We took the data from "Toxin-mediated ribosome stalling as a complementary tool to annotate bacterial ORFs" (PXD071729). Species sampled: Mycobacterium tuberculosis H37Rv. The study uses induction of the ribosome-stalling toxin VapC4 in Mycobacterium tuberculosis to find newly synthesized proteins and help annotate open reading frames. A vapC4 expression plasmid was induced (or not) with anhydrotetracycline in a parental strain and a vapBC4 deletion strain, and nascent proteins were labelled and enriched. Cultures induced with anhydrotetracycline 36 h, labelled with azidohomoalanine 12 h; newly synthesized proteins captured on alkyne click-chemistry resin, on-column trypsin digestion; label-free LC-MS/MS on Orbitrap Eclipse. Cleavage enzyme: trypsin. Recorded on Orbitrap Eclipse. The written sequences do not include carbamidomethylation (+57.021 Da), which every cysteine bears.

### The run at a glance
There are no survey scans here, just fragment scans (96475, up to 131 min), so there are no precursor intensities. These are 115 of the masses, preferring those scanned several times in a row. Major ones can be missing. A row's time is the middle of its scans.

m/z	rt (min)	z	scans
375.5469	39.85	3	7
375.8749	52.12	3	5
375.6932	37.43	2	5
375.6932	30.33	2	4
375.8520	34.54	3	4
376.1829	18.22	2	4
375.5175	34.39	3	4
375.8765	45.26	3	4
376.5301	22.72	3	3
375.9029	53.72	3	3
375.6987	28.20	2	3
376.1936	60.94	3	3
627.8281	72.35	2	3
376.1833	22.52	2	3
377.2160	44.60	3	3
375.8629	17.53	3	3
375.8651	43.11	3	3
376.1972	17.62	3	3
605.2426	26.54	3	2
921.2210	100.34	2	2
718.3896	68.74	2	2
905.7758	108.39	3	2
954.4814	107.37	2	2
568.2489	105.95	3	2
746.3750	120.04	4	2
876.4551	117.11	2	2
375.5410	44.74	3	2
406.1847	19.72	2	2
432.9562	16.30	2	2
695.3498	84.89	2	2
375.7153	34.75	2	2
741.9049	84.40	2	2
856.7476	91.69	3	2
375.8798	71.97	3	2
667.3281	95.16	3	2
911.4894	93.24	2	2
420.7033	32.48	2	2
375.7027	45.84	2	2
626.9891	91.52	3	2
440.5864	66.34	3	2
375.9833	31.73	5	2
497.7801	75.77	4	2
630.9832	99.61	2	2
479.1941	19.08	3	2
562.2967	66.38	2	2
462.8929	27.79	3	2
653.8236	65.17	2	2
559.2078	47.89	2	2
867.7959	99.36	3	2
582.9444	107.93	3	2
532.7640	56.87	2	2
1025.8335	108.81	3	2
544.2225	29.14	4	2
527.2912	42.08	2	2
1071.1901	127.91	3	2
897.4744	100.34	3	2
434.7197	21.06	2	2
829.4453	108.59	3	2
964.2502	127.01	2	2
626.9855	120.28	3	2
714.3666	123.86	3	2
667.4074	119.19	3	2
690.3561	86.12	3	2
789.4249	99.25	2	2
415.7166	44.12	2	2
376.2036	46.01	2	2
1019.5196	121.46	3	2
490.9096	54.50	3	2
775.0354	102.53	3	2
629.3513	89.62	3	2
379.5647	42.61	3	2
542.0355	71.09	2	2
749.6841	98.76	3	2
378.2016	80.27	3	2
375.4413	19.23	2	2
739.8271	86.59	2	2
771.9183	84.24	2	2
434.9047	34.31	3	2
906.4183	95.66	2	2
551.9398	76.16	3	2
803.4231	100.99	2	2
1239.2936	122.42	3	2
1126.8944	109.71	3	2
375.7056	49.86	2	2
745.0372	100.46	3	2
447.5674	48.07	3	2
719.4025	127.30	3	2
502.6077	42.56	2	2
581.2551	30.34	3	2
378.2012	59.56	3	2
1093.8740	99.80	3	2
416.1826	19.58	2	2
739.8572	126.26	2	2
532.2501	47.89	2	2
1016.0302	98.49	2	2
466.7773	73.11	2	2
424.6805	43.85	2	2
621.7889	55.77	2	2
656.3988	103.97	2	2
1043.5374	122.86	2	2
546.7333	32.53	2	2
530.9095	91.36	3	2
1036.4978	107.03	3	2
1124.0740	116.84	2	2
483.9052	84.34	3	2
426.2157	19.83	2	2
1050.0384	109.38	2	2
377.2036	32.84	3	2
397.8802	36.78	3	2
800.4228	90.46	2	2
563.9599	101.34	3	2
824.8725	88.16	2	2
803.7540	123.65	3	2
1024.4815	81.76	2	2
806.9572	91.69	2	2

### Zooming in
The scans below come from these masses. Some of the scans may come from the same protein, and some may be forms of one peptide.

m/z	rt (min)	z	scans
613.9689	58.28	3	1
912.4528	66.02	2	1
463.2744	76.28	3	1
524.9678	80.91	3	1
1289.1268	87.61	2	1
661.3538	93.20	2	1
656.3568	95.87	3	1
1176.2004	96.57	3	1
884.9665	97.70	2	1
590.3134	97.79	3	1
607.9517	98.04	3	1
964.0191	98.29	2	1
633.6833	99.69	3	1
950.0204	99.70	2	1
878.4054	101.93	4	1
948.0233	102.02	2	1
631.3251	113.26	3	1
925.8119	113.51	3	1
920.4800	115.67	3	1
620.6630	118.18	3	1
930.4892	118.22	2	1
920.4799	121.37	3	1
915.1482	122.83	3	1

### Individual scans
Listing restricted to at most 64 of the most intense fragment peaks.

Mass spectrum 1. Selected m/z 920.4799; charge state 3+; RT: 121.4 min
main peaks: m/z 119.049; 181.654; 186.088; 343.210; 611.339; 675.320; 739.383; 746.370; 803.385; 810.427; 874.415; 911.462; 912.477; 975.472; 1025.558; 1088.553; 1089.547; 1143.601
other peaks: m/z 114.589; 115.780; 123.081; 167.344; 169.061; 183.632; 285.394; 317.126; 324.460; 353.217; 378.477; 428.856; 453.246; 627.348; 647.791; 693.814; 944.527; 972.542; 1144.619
Marked peaks: 343.210 [y3]; 675.320 [y6]; 746.370 [y7]; 803.385 [y8]; 874.415 [y9]; 975.472 [y10]; 1088.553 [y11]; 186.088 [b2]; 453.246 [b5]; 1143.601 [b11]; 739.383 [y8-64]; 810.427 [y9-64]; 169.061 [b2-17]; 317.126 [internal-MGQ]
Peptide call: ANVPASLVEYVIMGQVLTAGAGQM(ox)PAR
P(correct): 90%
Other possibilities: nothing close
From: Probable acetyl-CoA acetyltransferase (fadA4, P9WG69)

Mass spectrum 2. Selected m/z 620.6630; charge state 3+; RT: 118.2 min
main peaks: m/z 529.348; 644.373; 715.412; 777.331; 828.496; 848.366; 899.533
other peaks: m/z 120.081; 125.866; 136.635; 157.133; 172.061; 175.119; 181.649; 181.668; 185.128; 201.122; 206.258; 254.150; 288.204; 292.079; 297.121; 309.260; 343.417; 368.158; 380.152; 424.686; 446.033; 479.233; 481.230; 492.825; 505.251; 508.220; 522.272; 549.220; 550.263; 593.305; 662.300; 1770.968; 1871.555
Marked peaks: 175.119 [y1]; 288.204 [y2]; 529.348 [y4]; 644.373 [y5]; 715.412 [y6]; 828.496 [y7]; 899.533 [y8]; 292.079 [b2]; 549.220 [b5]; 662.300 [b6]; 777.331 [b7]; 848.366 [b8]; 157.133 [internal-AI-28]; 185.128 [internal-AI]; 201.122 [internal-LS]
Peptide call: MCLSGIDAIALADQLIR
P(correct): 99%
Other possibilities: nothing close
From: Probable acetyl-CoA acetyltransferase (fadA4, P9WG69)

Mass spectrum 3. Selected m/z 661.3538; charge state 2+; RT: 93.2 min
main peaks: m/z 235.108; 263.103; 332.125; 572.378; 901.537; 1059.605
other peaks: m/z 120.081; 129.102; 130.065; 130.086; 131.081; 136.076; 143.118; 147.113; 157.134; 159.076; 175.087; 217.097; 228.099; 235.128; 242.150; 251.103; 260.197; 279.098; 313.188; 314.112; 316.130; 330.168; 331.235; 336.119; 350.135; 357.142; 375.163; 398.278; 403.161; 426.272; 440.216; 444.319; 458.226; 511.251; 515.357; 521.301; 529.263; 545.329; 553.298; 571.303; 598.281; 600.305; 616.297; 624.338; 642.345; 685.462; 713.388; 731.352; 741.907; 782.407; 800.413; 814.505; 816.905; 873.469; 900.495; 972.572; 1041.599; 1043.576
Marked peaks: 147.113 [y1]; 260.197 [y2]; 331.235 [y3]; 444.319 [y4]; 515.357 [y5]; 572.378 [y6]; 685.462 [y7]; 814.505 [y8]; 901.537 [y9]; 972.572 [y10]; 1059.605 [y11]; 263.103 [b2]; 350.135 [b3]; 129.102 [y1-18]; 130.086 [y1-17]; 1041.599 [y11-18]; 521.301 [y11-18^2]; 332.125 [b3-18]; 403.161 [b4-18]; 235.108 [a2]; 131.081 [internal-SA-28]; 159.076 [internal-SA]; 242.150 [internal-LGA]; 313.188 [internal-GAIA]; 330.168 [internal-SEL]; 120.081 [immonium F]
Peptide call: DFSASELGAIAIK
P(correct): 99%
Other possibilities: nothing close
From: Probable acetyl-CoA acetyltransferase (fadA4, P9WG69)

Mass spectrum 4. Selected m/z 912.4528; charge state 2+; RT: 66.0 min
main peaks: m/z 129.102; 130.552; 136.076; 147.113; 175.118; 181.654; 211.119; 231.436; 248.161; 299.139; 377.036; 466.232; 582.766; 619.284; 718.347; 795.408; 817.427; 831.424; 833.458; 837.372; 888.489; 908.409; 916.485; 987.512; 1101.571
Marked peaks: 147.113 [y1]; 248.161 [y2]; 466.232 [y4]; 837.372 [y8]; 908.409 [y9]; 619.284 [b5]; 718.347 [b6]; 817.427 [b7]; 916.485 [b8]; 987.512 [b9]; 1101.571 [b11]; 129.102 [y1-18]; 211.119 [b2-17]; 888.489 [a8]
Peptide call: AREFDVVVAGGQESMTK
P(correct): 99%
Other possibilities: nothing close
From: Probable acetyl-CoA acetyltransferase (fadA4, P9WG69)

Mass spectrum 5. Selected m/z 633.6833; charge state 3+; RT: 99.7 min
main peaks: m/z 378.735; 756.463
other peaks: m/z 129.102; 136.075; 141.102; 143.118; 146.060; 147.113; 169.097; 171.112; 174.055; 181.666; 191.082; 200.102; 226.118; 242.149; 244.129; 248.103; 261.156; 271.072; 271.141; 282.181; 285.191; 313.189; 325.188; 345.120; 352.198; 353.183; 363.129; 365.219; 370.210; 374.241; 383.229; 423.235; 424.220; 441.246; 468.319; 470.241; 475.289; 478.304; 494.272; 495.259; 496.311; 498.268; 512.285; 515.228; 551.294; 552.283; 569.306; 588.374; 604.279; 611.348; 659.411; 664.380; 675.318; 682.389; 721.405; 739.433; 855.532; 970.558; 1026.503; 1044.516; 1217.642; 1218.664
Marked peaks: 147.113 [y1]; 261.156 [y2]; 374.241 [y3]; 475.289 [y4]; 588.374 [y5]; 659.411 [y6]; 756.463 [y7]; 378.735 [y7^2]; 855.532 [y8]; 970.558 [y9]; 200.102 [b2]; 271.141 [b3]; 370.210 [b4]; 441.246 [b5]; 512.285 [b6]; 569.306 [b7]; 682.389 [b8]; 1044.516 [b11]; 129.102 [y1-18]; 244.129 [y2-17]; 739.433 [y7-17]; 352.198 [b4-18]; 353.183 [b4-17]; 423.235 [b5-18]; 424.220 [b5-17]; 494.272 [b6-18]; 495.259 [b6-17]; 551.294 [b7-18]; 552.283 [b7-17]; 664.380 [b8-18]; 721.405 [b9-18]; 1026.503 [b11-18]; 141.102 [internal-PA-28]; 143.118 [internal-AV-28]; 169.097 [internal-PA]; 171.112 [internal-AV]; 242.149 [internal-AAV]; 248.103 [internal-GW(kyn)]; 282.181 [internal-PAL]; 313.189 [internal-AAVA]; 363.129 [internal-GW(kyn)D]; 383.229 [internal-PALT]; 496.311 [internal-PALTI]
Peptide call: QAAVAAGIGW(kyn)DVPALTINK
P(correct): 90%
Other possibilities: nothing close
From: Probable acetyl-CoA acetyltransferase (fadA4, P9WG69)

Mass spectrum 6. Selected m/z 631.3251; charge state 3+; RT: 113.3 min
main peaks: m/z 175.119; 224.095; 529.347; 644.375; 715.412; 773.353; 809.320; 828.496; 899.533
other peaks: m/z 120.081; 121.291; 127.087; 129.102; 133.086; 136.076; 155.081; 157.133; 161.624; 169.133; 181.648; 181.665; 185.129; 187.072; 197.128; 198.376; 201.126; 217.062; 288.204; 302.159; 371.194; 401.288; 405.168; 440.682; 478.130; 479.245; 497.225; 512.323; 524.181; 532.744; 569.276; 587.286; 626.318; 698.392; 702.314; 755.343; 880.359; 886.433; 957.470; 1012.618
Compared with scan 2, this peptide measures about 31.99 Da heavier. Recurring here: scan 2's y1, y2, y4, y5, y6, y7 and y8. Shifted by that mass: that scan's b7 to 809.320, b8 to 880.359.
Marked peaks: 175.119 [y1]; 288.204 [y2]; 401.288 [y3]; 529.347 [y4]; 644.375 [y5]; 715.412 [y6]; 828.496 [y7]; 899.533 [y8]; 1012.618 [y9]; 524.181 [b4]; 809.320 [b7]; 880.359 [b8]; 512.323 [y4-17]; 157.133 [internal-AI-28]; 185.129 [internal-AI]; 187.072 [internal-DA]; 201.126 [internal-LS]; 371.194 [internal-DAIA]
Peptide call: M(diox)CLSGIDAIALADQLIR
P(correct): 85%
Other possibilities: something unlisted - 15%
From: Probable acetyl-CoA acetyltransferase (fadA4, P9WG69)

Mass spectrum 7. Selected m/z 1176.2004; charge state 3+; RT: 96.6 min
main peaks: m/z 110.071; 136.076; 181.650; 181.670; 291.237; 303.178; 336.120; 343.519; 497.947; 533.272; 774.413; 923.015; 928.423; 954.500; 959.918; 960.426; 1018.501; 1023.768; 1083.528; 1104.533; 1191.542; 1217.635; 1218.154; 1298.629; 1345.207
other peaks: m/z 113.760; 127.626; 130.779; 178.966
Marked peaks: 303.178 [y2]; 533.272 [y4]; 774.413 [y7]; 1018.501 [y9]; 336.120 [b3]; 959.918 [b17^2]; 954.500 [y9-64]; 1298.629 [y12-64]; 110.071 [immonium H]; 136.076 [immonium Y]; 960.426 [b17^2 M+1]
Peptide call: YGDVTVLDHM(ox)AYDGLHDVFTDQPM(ox)GALTEQR
P(correct): 60%
Other possibilities: something unlisted - 40%
From: Probable acetyl-CoA acetyltransferase (fadA4, P9WG69), if the peptide is right

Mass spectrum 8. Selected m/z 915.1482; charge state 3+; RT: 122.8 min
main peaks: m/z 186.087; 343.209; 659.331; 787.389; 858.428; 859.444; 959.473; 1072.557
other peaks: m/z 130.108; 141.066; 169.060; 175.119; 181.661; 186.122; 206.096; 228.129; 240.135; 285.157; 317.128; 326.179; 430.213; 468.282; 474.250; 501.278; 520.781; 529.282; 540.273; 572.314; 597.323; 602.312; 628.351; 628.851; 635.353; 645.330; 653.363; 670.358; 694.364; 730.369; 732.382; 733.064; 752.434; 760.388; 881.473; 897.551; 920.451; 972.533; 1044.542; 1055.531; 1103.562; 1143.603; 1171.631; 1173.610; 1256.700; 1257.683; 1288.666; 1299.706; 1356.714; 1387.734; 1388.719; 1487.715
Against scan 1, the neutral mass is about 16.00 Da lighter. Shared peaks include scan 1's b2, b11 and y3. Shifted by that mass: scan 1's y6 to 659.331, y7 to 730.369, y8 to 787.389, y9 to 858.428, y10 to 959.473.
Marked peaks: 175.119 [y1]; 343.209 [y3]; 474.250 [y4]; 602.312 [y5]; 659.331 [y6]; 730.369 [y7]; 787.389 [y8]; 858.428 [y9]; 959.473 [y10]; 1072.557 [y11]; 1171.631 [y12]; 1299.706 [y13]; 1356.714 [y14]; 186.087 [b2]; 285.157 [b3]; 540.273 [b6]; 653.363 [b7]; 752.434 [b8]; 881.473 [b9]; 1044.542 [b10]; 1143.603 [b11]; 1256.700 [b12]; 1387.734 [b13]; 326.179 [y3-17]; 1055.531 [y11-17]; 169.060 [b2-17]; 635.353 [b7-18]; 317.128 [internal-MGQ]; 430.213 [internal-IMGQ]; 468.282 [internal-PASLV]; 597.323 [internal-PASLVE]
Peptide call: ANVPASLVEYVIMGQVLTAGAGQMPAR
P(correct): 99%
Other possibilities: nothing close
From: Probable acetyl-CoA acetyltransferase (fadA4, P9WG69)

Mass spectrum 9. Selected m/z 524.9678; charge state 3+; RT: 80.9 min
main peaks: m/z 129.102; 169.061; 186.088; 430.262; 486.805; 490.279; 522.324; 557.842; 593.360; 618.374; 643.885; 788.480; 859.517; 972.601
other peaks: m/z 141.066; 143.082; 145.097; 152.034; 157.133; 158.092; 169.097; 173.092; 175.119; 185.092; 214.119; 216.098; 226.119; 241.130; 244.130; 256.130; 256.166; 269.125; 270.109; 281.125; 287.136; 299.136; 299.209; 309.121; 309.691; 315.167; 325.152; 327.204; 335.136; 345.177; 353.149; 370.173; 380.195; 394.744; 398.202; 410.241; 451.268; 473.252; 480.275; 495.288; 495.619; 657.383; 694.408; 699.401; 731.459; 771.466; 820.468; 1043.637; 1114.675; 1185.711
Marked peaks: 175.119 [y1]; 490.279 [y4]; 618.374 [y5]; 309.691 [y5^2]; 731.459 [y6]; 788.480 [y7]; 394.744 [y7^2]; 859.517 [y8]; 430.262 [y8^2]; 972.601 [y9]; 486.805 [y9^2]; 1043.637 [y10]; 522.324 [y10^2]; 1114.675 [y11]; 557.842 [y11^2]; 1185.711 [y12]; 593.360 [y12^2]; 643.885 [y13^2]; 694.408 [y14^2]; 186.088 [b2]; 287.136 [b3]; 473.252 [y4-17]; 169.061 [b2-17]; 269.125 [b3-18]; 270.109 [b3-17]; 370.173 [b4-18]; 158.092 [a2]; 143.082 [internal-AA]; 145.097 [internal-TA-28]; 169.097 [internal-PA]; 173.092 [internal-TA]; 214.119 [internal-AAA]; 216.098 [internal-NT]; 226.119 [internal-TAA-18]; 244.130 [internal-TAA]; 256.166 [internal-AAL]; 299.209 [internal-GLK]; 315.167 [internal-TAAA]; 327.204 [internal-AAAL]; 345.177 [internal-TTAA]
Peptide call: ANTTAAALAGLKPAFR
P(correct): 99%
Other possibilities: nothing close
From: Probable acetyl-CoA acetyltransferase (fadA4, P9WG69)

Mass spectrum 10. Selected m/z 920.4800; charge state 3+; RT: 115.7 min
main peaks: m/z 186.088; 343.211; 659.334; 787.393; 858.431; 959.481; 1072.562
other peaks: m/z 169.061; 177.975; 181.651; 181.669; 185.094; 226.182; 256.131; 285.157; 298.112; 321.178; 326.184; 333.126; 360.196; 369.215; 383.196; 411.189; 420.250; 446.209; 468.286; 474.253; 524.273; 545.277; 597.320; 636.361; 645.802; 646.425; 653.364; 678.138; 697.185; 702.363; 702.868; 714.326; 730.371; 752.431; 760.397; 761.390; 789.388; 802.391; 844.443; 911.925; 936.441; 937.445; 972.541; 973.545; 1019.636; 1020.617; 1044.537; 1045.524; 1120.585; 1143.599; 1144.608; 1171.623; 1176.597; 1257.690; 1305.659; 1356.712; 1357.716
Compared with scan 8, the neutral mass is about 16.00 Da heavier. Shared peaks include that scan's y6, y7, y8, y9, y10, y11, y12 and y14.
Marked peaks: 343.211 [y3]; 474.253 [y4]; 659.334 [y6]; 730.371 [y7]; 787.393 [y8]; 858.431 [y9]; 959.481 [y10]; 1072.562 [y11]; 1171.623 [y12]; 1356.712 [y14]; 186.088 [b2]; 285.157 [b3]; 653.364 [b7]; 752.431 [b8]; 1044.537 [b10]; 326.184 [y3-17]; 1045.524 [y20-17^2]; 169.061 [b2-17]; 256.131 [internal-PAS]; 333.126 [internal-M(ox)GQ]; 360.196 [internal-VIM(ox)]; 369.215 [internal-PASL]; 446.209 [internal-IM(ox)GQ]; 468.286 [internal-PASLV]; 1357.716 [y14 M+1]
Peptide call: ANVPASLVEYVIM(ox)GQVLTAGAGQMPAR
P(correct): 99%
Other possibilities: nothing close
From: Probable acetyl-CoA acetyltransferase (fadA4, P9WG69)

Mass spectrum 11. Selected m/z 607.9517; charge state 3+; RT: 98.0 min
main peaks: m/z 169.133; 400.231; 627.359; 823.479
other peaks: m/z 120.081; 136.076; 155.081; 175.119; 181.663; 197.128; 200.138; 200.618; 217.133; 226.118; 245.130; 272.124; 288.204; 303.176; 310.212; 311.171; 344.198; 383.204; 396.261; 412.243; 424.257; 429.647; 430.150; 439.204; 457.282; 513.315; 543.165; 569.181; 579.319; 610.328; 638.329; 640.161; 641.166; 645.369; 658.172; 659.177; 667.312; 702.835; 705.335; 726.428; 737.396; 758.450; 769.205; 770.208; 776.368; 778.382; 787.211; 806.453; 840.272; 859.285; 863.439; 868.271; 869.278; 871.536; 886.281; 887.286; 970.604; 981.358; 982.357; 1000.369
Marked peaks: 175.119 [y1]; 303.176 [y2]; 400.231 [y3]; 200.618 [y3^2]; 513.315 [y4]; 627.359 [y5]; 726.428 [y6]; 823.479 [y7]; 412.243 [y7^2]; 272.124 [b3]; 658.172 [b6]; 787.211 [b7]; 886.281 [b8]; 383.204 [y3-17]; 610.328 [y5-17]; 806.453 [y7-17]; 640.161 [b6-18]; 769.205 [b7-18]; 868.271 [b8-18]; 981.358 [b9-18]; 169.133 [internal-PV-28]; 197.128 [internal-PV]; 226.118 [internal-PQ]; 310.212 [internal-VIP]; 311.171 [internal-PVN]; 424.257 [internal-IPVN]; 120.081 [immonium F]
Peptide call: DGVFADEVIPVNIPQR + an iron(III) ion in place of three protons (+52.911 Da) (site open)
P(correct): 90%
Other possibilities: nothing close
From: Probable acetyl-CoA acetyltransferase (fadA4, P9WG69)

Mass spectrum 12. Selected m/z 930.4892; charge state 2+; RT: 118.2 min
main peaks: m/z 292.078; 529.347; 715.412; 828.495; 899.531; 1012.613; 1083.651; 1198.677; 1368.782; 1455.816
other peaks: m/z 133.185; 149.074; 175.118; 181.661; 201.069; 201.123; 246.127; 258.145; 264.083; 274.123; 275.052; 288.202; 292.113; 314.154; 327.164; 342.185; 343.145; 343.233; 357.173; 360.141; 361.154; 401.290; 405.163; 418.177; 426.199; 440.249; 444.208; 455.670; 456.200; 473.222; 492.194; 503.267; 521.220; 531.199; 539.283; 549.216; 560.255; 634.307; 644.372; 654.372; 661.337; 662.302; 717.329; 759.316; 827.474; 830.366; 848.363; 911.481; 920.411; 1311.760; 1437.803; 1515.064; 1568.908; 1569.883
Same neutral mass as scan 2, at another charge and at about the same time. Shared peaks include that scan's b8, y1, y2, y4, y5, y6, y7 and y8.
Marked peaks: 175.118 [y1]; 288.202 [y2]; 401.290 [y3]; 529.347 [y4]; 644.372 [y5]; 715.412 [y6]; 828.495 [y7]; 899.531 [y8]; 1012.613 [y9]; 1083.651 [y10]; 1198.677 [y11]; 1311.760 [y12]; 1368.782 [y13]; 1455.816 [y14]; 1568.908 [y15]; 292.078 [b2]; 405.163 [b3]; 492.194 [b4]; 549.216 [b5]; 662.302 [b6]; 848.363 [b8]; 1437.803 [y14-18]; 759.316 [b7-18]; 264.083 [a2]; 521.220 [a5]; 634.307 [a6]; 201.123 [internal-LS]; 246.127 [internal-CL-28]; 258.145 [internal-LSG]; 274.123 [internal-CL]; 343.145 [internal-CLS-18]; 361.154 [internal-CLS]; 418.177 [internal-CLSG]
Peptide call: MCLSGIDAIALADQLIR
P(correct): 99%
Other possibilities: nothing close
From: Probable acetyl-CoA acetyltransferase (fadA4, P9WG69)

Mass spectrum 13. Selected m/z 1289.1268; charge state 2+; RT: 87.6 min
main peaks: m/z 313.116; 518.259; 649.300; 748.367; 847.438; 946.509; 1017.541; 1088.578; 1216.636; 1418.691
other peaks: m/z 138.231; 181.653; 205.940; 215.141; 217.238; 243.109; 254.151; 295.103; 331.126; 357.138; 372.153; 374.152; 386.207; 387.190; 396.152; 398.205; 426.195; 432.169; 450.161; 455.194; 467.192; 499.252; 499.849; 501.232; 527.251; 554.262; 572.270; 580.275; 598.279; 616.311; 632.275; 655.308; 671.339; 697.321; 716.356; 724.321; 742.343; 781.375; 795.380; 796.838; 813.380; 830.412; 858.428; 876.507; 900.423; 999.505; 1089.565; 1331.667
Marked peaks: 518.259 [y4]; 649.300 [y5]; 748.367 [y6]; 847.438 [y7]; 946.509 [y8]; 1017.541 [y9]; 1088.578 [y10]; 1216.636 [y12]; 1331.667 [y13]; 1418.691 [y14]; 331.126 [b4]; 386.207 [y3-18]; 387.190 [y3-17]; 501.232 [y4-17]; 632.275 [y5-17]; 313.116 [b4-18]; 426.195 [b5-18]; 527.251 [b6-18]; 598.279 [b7-18]; 655.308 [b8-18]; 742.343 [b9-18]; 813.380 [b10-18]; 215.141 [internal-TI]; 243.109 [internal-NQ]; 372.153 [internal-NQE]; 374.152 [internal-MNQ]
Peptide call: GDGTITAGSASQISDGAAAVVVMNQEK
P(correct): 90%
Other possibilities: nothing close
From: Probable acetyl-CoA acetyltransferase (fadA4, P9WG69)

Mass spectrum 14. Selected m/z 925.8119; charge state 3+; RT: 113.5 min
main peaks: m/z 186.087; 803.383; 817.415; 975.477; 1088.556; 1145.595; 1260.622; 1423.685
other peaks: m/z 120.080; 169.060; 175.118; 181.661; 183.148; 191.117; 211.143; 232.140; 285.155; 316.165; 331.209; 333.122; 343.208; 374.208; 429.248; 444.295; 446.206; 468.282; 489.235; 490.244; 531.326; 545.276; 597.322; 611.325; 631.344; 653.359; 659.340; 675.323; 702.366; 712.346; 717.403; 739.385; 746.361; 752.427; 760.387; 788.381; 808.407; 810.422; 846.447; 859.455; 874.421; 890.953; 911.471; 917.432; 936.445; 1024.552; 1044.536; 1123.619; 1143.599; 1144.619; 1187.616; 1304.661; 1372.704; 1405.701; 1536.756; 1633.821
Against scan 10, this peptide measures about 16.00 Da heavier. The peaks in common include scan 10's b2, b3, b7, b8, b10 and y3. Shifted by that mass: that scan's y4 to 490.244, y6 to 675.323, y7 to 746.361, y8 to 803.383, y9 to 874.421.
Marked peaks: 175.118 [y1]; 343.208 [y3]; 490.244 [y4]; 675.323 [y6]; 746.361 [y7]; 803.383 [y8]; 874.421 [y9]; 975.477 [y10]; 1088.556 [y11]; 1187.616 [y12]; 1372.704 [y14]; 186.087 [b2]; 285.155 [b3]; 653.359 [b7]; 752.427 [b8]; 1044.536 [b10]; 1143.599 [b11]; 611.325 [y6-64]; 739.385 [y8-64]; 810.422 [y9-64]; 911.471 [y10-64]; 1024.552 [y11-64]; 1123.619 [y12-64]; 808.407 [y16-17^2]; 169.060 [b2-17]; 333.122 [internal-M(ox)GQ]; 446.206 [internal-IM(ox)GQ]; 468.282 [internal-PASLV]; 597.322 [internal-PASLVE]
Peptide call: ANVPASLVEYVIM(ox)GQVLTAGAGQM(ox)PAR
P(correct): 99%
Other possibilities: nothing close
From: Probable acetyl-CoA acetyltransferase (fadA4, P9WG69)
Likely interfering peptide: AFPLYDGLEEWSLVGR, charge 2, m/z 926.47; its peaks: 232.140 [y2]; 316.165 [b3]; 331.209 [y3]; 429.248 [b4]; 444.295 [y4]; 531.326 [y5]; 717.403 [y6]; 846.447 [y7]; 1145.595 [y10]; 1260.622 [y11]; 1423.685 [y12]; 1633.821 [y14]

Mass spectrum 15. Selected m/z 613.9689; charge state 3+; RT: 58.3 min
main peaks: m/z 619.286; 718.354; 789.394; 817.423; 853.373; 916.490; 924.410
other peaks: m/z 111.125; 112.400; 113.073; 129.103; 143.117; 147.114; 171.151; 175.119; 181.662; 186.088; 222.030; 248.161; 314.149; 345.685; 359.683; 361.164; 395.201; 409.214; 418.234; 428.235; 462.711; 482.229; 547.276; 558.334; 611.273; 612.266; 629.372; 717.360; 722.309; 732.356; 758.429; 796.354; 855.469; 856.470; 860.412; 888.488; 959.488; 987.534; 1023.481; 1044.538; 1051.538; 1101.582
Relative to scan 4, this peptide measures about 15.99 Da heavier. Recurring here: that scan's b5, b6, b7, b8, b9, b11, y1 and y2. Shifted by that mass: scan 4's y4 to 482.229, y8 to 853.373, y9 to 924.410.
Marked peaks: 147.114 [y1]; 248.161 [y2]; 395.201 [y3]; 482.229 [y4]; 611.273 [y5]; 796.354 [y7]; 853.373 [y8]; 924.410 [y9]; 462.711 [y9^2]; 1023.481 [y10]; 619.286 [b5]; 718.354 [b6]; 359.683 [b6^2]; 817.423 [b7]; 409.214 [b7^2]; 916.490 [b8]; 987.534 [b9]; 1044.538 [b10]; 1101.582 [b11]; 129.103 [y1-18]; 418.234 [y4-64]; 547.276 [y5-64]; 722.309 [y6-17]; 361.164 [y6-18^2]; 732.356 [y7-64]; 860.412 [y9-64]; 959.488 [y10-64]; 186.088 [internal-GQ]; 314.149 [internal-AGGQ]
Peptide call: AREFDVVVAGGQESM(ox)TK
P(correct): 99%
Other possibilities: nothing close
From: Probable acetyl-CoA acetyltransferase (fadA4, P9WG69)

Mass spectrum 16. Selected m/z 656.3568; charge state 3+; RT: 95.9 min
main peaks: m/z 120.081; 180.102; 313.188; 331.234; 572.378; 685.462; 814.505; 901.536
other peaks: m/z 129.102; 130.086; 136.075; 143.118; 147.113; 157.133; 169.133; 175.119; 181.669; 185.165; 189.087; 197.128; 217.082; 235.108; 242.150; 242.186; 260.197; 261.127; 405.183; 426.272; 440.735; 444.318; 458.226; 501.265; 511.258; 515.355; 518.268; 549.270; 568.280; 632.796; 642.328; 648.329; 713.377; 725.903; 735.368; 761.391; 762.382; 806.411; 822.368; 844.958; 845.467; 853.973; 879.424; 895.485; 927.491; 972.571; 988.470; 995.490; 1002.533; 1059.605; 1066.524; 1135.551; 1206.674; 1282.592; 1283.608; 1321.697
Against scan 3, this peptide measures about 645.36 Da heavier. The peaks in common include that scan's y4, y5, y6, y7, y8, y9, y10 and y11. Moved by the same mass: that scan's b3 to 995.490 (b9 here).
Marked peaks: 147.113 [y1]; 260.197 [y2]; 331.234 [y3]; 444.318 [y4]; 515.355 [y5]; 572.378 [y6]; 685.462 [y7]; 814.505 [y8]; 901.536 [y9]; 972.571 [y10]; 1059.605 [y11]; 1206.674 [y12]; 1321.697 [y13]; 853.973 [y17^2]; 927.491 [y18^2]; 261.127 [b2]; 405.183 [b4]; 518.268 [b5]; 761.391 [b7]; 995.490 [b9]; 1066.524 [b10]; 1282.592 [b12]; 762.382 [b15^2]; 129.102 [y1-18]; 130.086 [y1-17]; 242.186 [y2-18]; 844.958 [y17-18^2]; 845.467 [y17-17^2]; 895.485 [y18-64^2]; 197.128 [b2-64]; 1002.533 [b10-64]; 1135.551 [b11-18]; 568.280 [b11-18^2]; 632.796 [b12-18^2]; 189.087 [internal-SE-28]; 217.082 [internal-SE]; 235.108 [internal-FS]; 242.150 [internal-LGA]; 313.188 [internal-GAIA]; 120.081 [immonium F]
Peptide call: LM(ox)GSLKDFSASELGAIAIK
P(correct): 99%
Other possibilities: nothing close
From: Probable acetyl-CoA acetyltransferase (fadA4, P9WG69)

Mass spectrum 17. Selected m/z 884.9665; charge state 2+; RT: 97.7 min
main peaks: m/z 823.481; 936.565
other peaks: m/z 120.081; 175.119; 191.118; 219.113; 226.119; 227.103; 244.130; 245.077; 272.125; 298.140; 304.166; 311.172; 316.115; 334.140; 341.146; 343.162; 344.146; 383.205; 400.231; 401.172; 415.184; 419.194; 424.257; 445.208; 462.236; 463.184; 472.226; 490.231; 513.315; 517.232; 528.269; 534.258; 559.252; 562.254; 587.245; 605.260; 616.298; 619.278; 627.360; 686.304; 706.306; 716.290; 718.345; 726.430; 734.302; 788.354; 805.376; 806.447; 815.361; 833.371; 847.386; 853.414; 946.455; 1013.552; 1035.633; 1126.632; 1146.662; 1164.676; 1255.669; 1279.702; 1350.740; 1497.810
Against scan 11, this peptide measures about 52.91 Da lighter. Shared peaks include that scan's b3, y1, y3, y4, y5, y6 and y7. Shifted by that mass: scan 11's b6 to 605.260, b7 to 734.302, b8 to 833.371.
Marked peaks: 175.119 [y1]; 400.231 [y3]; 513.315 [y4]; 627.360 [y5]; 726.430 [y6]; 823.481 [y7]; 936.565 [y8]; 1035.633 [y9]; 1164.676 [y10]; 1279.702 [y11]; 1350.740 [y12]; 1497.810 [y13]; 272.125 [b3]; 419.194 [b4]; 490.231 [b5]; 605.260 [b6]; 734.302 [b7]; 833.371 [b8]; 946.455 [b9]; 383.205 [y3-17]; 806.447 [y7-17]; 1146.662 [y10-18]; 587.245 [b6-18]; 716.290 [b7-18]; 815.361 [b8-18]; 244.130 [a3]; 462.236 [a5]; 706.306 [a7]; 805.376 [a8]; 191.118 [internal-FA-28]; 219.113 [internal-FA]; 226.119 [internal-PQ]; 245.077 [internal-DE]; 304.166 [internal-GVF]; 311.172 [internal-PVN]; 316.115 [internal-ADE]; 334.140 [internal-FAD]; 344.146 [internal-DEV]; 415.184 [internal-ADEV]; 424.257 [internal-IPVN]; 463.184 [internal-FADE]; 120.081 [immonium F]
Peptide call: DGVFADEVIPVNIPQR
P(correct): 99%
Other possibilities: nothing close
From: Probable acetyl-CoA acetyltransferase (fadA4, P9WG69)

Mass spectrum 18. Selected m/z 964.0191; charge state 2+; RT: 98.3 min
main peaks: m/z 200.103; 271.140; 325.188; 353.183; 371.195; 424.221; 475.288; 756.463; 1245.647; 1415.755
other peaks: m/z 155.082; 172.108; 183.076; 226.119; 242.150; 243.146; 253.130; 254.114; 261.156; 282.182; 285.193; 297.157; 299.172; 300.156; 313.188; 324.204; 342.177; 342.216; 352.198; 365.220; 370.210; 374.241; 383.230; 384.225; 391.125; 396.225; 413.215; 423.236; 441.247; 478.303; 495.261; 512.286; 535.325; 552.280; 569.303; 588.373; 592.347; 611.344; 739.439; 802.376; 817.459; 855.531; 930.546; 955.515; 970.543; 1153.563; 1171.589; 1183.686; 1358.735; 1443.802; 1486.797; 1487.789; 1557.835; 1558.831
Against scan 5, this peptide measures about 28.00 Da heavier. Shared peaks include that scan's b6, b7, y2, y3, y4, y5, y7 and y8.
Marked peaks: 261.156 [y2]; 374.241 [y3]; 475.288 [y4]; 588.373 [y5]; 756.463 [y7]; 855.531 [y8]; 1245.647 [y11]; 1358.735 [y12]; 1415.755 [y13]; 1486.797 [y14]; 1557.835 [y15]; 200.103 [b2]; 271.140 [b3]; 370.210 [b4]; 441.247 [b5]; 512.286 [b6]; 569.303 [b7]; 739.439 [y7-17]; 183.076 [b2-17]; 253.130 [b3-18]; 254.114 [b3-17]; 352.198 [b4-18]; 353.183 [b4-17]; 423.236 [b5-18]; 424.221 [b5-17]; 495.261 [b6-17]; 552.280 [b7-17]; 1153.563 [b12-18]; 172.108 [a2]; 243.146 [a3]; 342.216 [a4]; 955.515 [precursor-17^2]; 242.150 [internal-AAV]; 282.182 [internal-PAL]; 299.172 [internal-VAAG]; 313.188 [internal-AAVA]; 383.230 [internal-PALT]; 391.125 [internal-GW(diox)D]; 1487.789 [y14 M+1]; 1558.831 [y15 M+1]
Peptide call: QAAVAAGIGW(diox)DVPALTINK
P(correct): 85%
Other possibilities: something unlisted - 15%
From: Probable acetyl-CoA acetyltransferase (fadA4, P9WG69)

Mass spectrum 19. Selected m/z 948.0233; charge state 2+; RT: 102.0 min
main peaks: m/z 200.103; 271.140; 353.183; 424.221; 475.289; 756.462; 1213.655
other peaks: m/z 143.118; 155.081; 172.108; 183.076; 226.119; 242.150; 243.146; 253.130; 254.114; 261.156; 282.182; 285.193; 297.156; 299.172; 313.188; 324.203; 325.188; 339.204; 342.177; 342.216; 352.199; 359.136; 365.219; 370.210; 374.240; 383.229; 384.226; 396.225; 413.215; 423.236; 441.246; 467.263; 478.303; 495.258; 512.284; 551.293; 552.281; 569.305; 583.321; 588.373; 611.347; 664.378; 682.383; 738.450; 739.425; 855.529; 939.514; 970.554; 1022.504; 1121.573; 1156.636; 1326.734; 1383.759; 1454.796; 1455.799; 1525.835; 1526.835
Against scan 5, this peptide measures about 4.00 Da lighter. Recurring here: that scan's b8, y2, y3, y4, y5, y7, y8 and y9.
Marked peaks: 261.156 [y2]; 374.240 [y3]; 475.289 [y4]; 588.373 [y5]; 756.462 [y7]; 855.529 [y8]; 970.554 [y9]; 1156.636 [y10]; 1213.655 [y11]; 1326.734 [y12]; 1383.759 [y13]; 1454.796 [y14]; 1525.835 [y15]; 200.103 [b2]; 271.140 [b3]; 370.210 [b4]; 441.246 [b5]; 512.284 [b6]; 569.305 [b7]; 682.383 [b8]; 738.450 [y7-18]; 183.076 [b2-17]; 253.130 [b3-18]; 254.114 [b3-17]; 352.199 [b4-18]; 353.183 [b4-17]; 423.236 [b5-18]; 424.221 [b5-17]; 495.258 [b6-17]; 551.293 [b7-18]; 552.281 [b7-17]; 664.378 [b8-18]; 1022.504 [b11-18]; 1121.573 [b12-18]; 172.108 [a2]; 243.146 [a3]; 342.216 [a4]; 939.514 [precursor-17^2]; 242.150 [internal-AAV]; 282.182 [internal-PAL]; 299.172 [internal-VAAG]; 313.188 [internal-AAVA]; 359.136 [internal-GWD]; 383.229 [internal-PALT]; 1455.799 [y14 M+1]; 1526.835 [y15 M+1]
Peptide call: QAAVAAGIGWDVPALTINK
P(correct): 99%
Other possibilities: nothing close
From: Probable acetyl-CoA acetyltransferase (fadA4, P9WG69)

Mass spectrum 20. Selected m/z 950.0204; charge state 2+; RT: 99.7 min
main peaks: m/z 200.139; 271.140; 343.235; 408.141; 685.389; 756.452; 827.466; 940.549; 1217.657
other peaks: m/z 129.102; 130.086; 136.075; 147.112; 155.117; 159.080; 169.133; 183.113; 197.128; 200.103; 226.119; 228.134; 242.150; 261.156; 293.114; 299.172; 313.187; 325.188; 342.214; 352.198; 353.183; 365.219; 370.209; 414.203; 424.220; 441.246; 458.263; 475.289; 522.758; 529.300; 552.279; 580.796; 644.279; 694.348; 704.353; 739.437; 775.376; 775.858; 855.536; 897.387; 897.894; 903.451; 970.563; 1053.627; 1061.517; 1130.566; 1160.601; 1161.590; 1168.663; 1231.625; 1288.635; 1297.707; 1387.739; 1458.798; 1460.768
The same neutral mass as scan 5, at another charge and at about the same time. Shared peaks include that scan's b4, b5, y1, y2, y4, y7, y8 and y9.
Marked peaks: 147.112 [y1]; 261.156 [y2]; 475.289 [y4]; 756.452 [y7]; 855.536 [y8]; 970.563 [y9]; 1217.657 [y11]; 1458.798 [y14]; 200.103 [b2]; 271.140 [b3]; 370.209 [b4]; 441.246 [b5]; 129.102 [y1-18]; 130.086 [y1-17]; 458.263 [y4-17]; 739.437 [y7-17]; 352.198 [b4-18]; 353.183 [b4-17]; 424.220 [b5-17]; 552.279 [b7-17]; 342.214 [a4]; 228.134 [internal-GIG]; 242.150 [internal-AAV]; 299.172 [internal-VAAG]; 313.187 [internal-AAVA]
Peptide call: QAAVAAGIGW(kyn)DVPALTINK
P(correct): 90%
Other possibilities: nothing close
From: Probable acetyl-CoA acetyltransferase (fadA4, P9WG69)

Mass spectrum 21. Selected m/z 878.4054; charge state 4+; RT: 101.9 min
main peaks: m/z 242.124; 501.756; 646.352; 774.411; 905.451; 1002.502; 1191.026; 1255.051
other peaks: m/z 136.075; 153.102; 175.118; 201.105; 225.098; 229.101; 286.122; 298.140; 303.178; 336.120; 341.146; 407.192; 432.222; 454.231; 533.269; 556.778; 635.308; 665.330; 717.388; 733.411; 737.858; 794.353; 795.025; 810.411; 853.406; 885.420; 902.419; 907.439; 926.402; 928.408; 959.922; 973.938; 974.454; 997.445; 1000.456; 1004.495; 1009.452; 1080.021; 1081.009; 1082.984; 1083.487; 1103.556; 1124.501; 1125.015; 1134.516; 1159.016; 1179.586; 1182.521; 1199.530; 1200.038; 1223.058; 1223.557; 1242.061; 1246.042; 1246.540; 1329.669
Marked peaks: 175.118 [y1]; 303.178 [y2]; 432.222 [y3]; 533.269 [y4]; 646.352 [y5]; 717.388 [y6]; 774.411 [y7]; 905.451 [y8]; 1002.502 [y9]; 501.756 [y9^2]; 336.120 [b3]; 635.308 [b6]; 959.922 [b17^2]; 1009.452 [b18^2]; 1082.984 [b19^2]; 1191.026 [b21^2]; 794.353 [b21^3]; 1255.051 [b22^2]; 556.778 [y10-18^2]; 1124.501 [b20-18^2]; 1246.042 [b22-18^2]; 1246.540 [b22-17^2]; 201.105 [internal-PM-28]; 229.101 [internal-PM]; 286.122 [internal-PMG]; 341.146 [internal-DQP]; 136.075 [immonium Y]; 1083.487 [b19^2 M+1]
Peptide call: YGDVTVLDHM(ox)AYDGLHDVFTDQPMGALTEQR
P(correct): 99%
Other possibilities: nothing close
From: Probable acetyl-CoA acetyltransferase (fadA4, P9WG69)

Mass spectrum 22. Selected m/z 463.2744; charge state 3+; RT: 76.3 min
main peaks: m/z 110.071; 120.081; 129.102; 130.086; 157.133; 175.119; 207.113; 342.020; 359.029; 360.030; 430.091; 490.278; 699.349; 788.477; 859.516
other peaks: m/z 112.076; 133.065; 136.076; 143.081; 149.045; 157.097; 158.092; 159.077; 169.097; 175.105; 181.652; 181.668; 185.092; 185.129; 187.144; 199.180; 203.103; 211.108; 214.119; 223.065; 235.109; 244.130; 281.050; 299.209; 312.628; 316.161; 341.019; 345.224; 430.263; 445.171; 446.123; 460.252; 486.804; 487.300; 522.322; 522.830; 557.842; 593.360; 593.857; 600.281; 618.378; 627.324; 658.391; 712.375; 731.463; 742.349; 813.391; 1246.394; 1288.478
Relative to scan 9, the neutral mass is about 185.08 Da lighter. Recurring here: that scan's y6, y7, y8, y8^2, y9^2, y10^2, y11^2 and y12^2.
Marked peaks: 175.119 [y1]; 490.278 [y4]; 618.378 [y5]; 731.463 [y6]; 788.477 [y7]; 859.516 [y8]; 430.263 [y8^2]; 486.804 [y9^2]; 522.322 [y10^2]; 557.842 [y11^2]; 593.360 [y12^2]; 203.103 [b2]; 158.092 [y1-17]; 185.092 [b2-18]; 214.119 [internal-AAA]; 244.130 [internal-TAA]; 299.209 [internal-GLK]; 120.081 [immonium F]; 593.857 [y12^2 M+1]
Peptide call: TTAAALAGLKPAFR
P(correct): 99%
Other possibilities: nothing close
From: Probable acetyl-CoA acetyltransferase (fadA4, P9WG69)

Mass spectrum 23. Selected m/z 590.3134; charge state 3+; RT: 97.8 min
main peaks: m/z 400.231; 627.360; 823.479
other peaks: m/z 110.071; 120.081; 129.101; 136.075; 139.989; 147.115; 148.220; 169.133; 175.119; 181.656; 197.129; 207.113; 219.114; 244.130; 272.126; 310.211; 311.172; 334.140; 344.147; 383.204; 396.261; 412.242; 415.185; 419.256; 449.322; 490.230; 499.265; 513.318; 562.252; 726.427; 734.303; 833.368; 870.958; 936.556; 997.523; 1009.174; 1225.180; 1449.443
The same neutral mass as scan 17, at another charge and at about the same time. Shared peaks include that scan's b8, y1, y3, y4, y5, y6, y7 and y8.
Marked peaks: 175.119 [y1]; 400.231 [y3]; 513.318 [y4]; 627.360 [y5]; 726.427 [y6]; 823.479 [y7]; 412.242 [y7^2]; 936.556 [y8]; 272.126 [b3]; 490.230 [b5]; 734.303 [b7]; 833.368 [b8]; 383.204 [y3-17]; 244.130 [a3]; 169.133 [internal-PV-28]; 197.129 [internal-PV]; 219.114 [internal-FA]; 310.211 [internal-VIP]; 311.172 [internal-PVN]; 334.140 [internal-FAD]; 344.147 [internal-DEV]; 415.185 [internal-ADEV]; 120.081 [immonium F]
Peptide call: DGVFADEVIPVNIPQR
P(correct): 99%
Other possibilities: nothing close
From: Probable acetyl-CoA acetyltransferase (fadA4, P9WG69)

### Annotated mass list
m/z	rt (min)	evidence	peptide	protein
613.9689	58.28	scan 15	AREFDVVVAGGQESM(ox)TK	fadA4
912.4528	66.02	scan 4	AREFDVVVAGGQESMTK	fadA4
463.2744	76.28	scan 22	TTAAALAGLKPAFR	fadA4
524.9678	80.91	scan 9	ANTTAAALAGLKPAFR	fadA4
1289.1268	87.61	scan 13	GDGTITAGSASQISDGAAAVVVMNQEK	fadA4
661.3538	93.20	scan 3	DFSASELGAIAIK	fadA4
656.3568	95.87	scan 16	LM(ox)GSLKDFSASELGAIAIK	fadA4
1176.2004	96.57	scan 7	YGDVTVLDHM(ox)AYDGLHDVFTDQPM(ox)GALTEQR (uncertain)	fadA4, if the peptide is right
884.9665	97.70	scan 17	DGVFADEVIPVNIPQR	fadA4
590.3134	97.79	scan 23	DGVFADEVIPVNIPQR	fadA4
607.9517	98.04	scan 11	DGVFADEVIPVNIPQR + an iron(III) ion in place of three protons (+52.911 Da) (site open)	fadA4
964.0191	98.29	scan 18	QAAVAAGIGW(diox)DVPALTINK	fadA4
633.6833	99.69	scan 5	QAAVAAGIGW(kyn)DVPALTINK	fadA4
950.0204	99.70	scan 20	QAAVAAGIGW(kyn)DVPALTINK	fadA4
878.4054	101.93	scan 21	YGDVTVLDHM(ox)AYDGLHDVFTDQPMGALTEQR	fadA4
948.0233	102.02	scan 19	QAAVAAGIGWDVPALTINK	fadA4
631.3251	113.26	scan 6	M(diox)CLSGIDAIALADQLIR	fadA4
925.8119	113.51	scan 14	ANVPASLVEYVIM(ox)GQVLTAGAGQM(ox)PAR	fadA4
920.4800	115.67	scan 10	ANVPASLVEYVIM(ox)GQVLTAGAGQMPAR	fadA4
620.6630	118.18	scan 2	MCLSGIDAIALADQLIR	fadA4
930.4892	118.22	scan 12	MCLSGIDAIALADQLIR	fadA4
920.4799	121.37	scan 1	ANVPASLVEYVIMGQVLTAGAGQM(ox)PAR	fadA4
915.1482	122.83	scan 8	ANVPASLVEYVIMGQVLTAGAGQMPAR	fadA4

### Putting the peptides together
- Scans 1, 2, 3, 4, 5, 6, 8, 9, 10, 11, 12, 13, 14, 15, 16, 17, 18, 19, 20, 21, 22 and 23: 11 peptides of Probable acetyl-CoA acetyltransferase (fadA4, P9WG69). These scans cover residues 17-35, 41-120, 134-164, 192-207 and 222-264 of its 393 residues. Scan 7 may belong here too.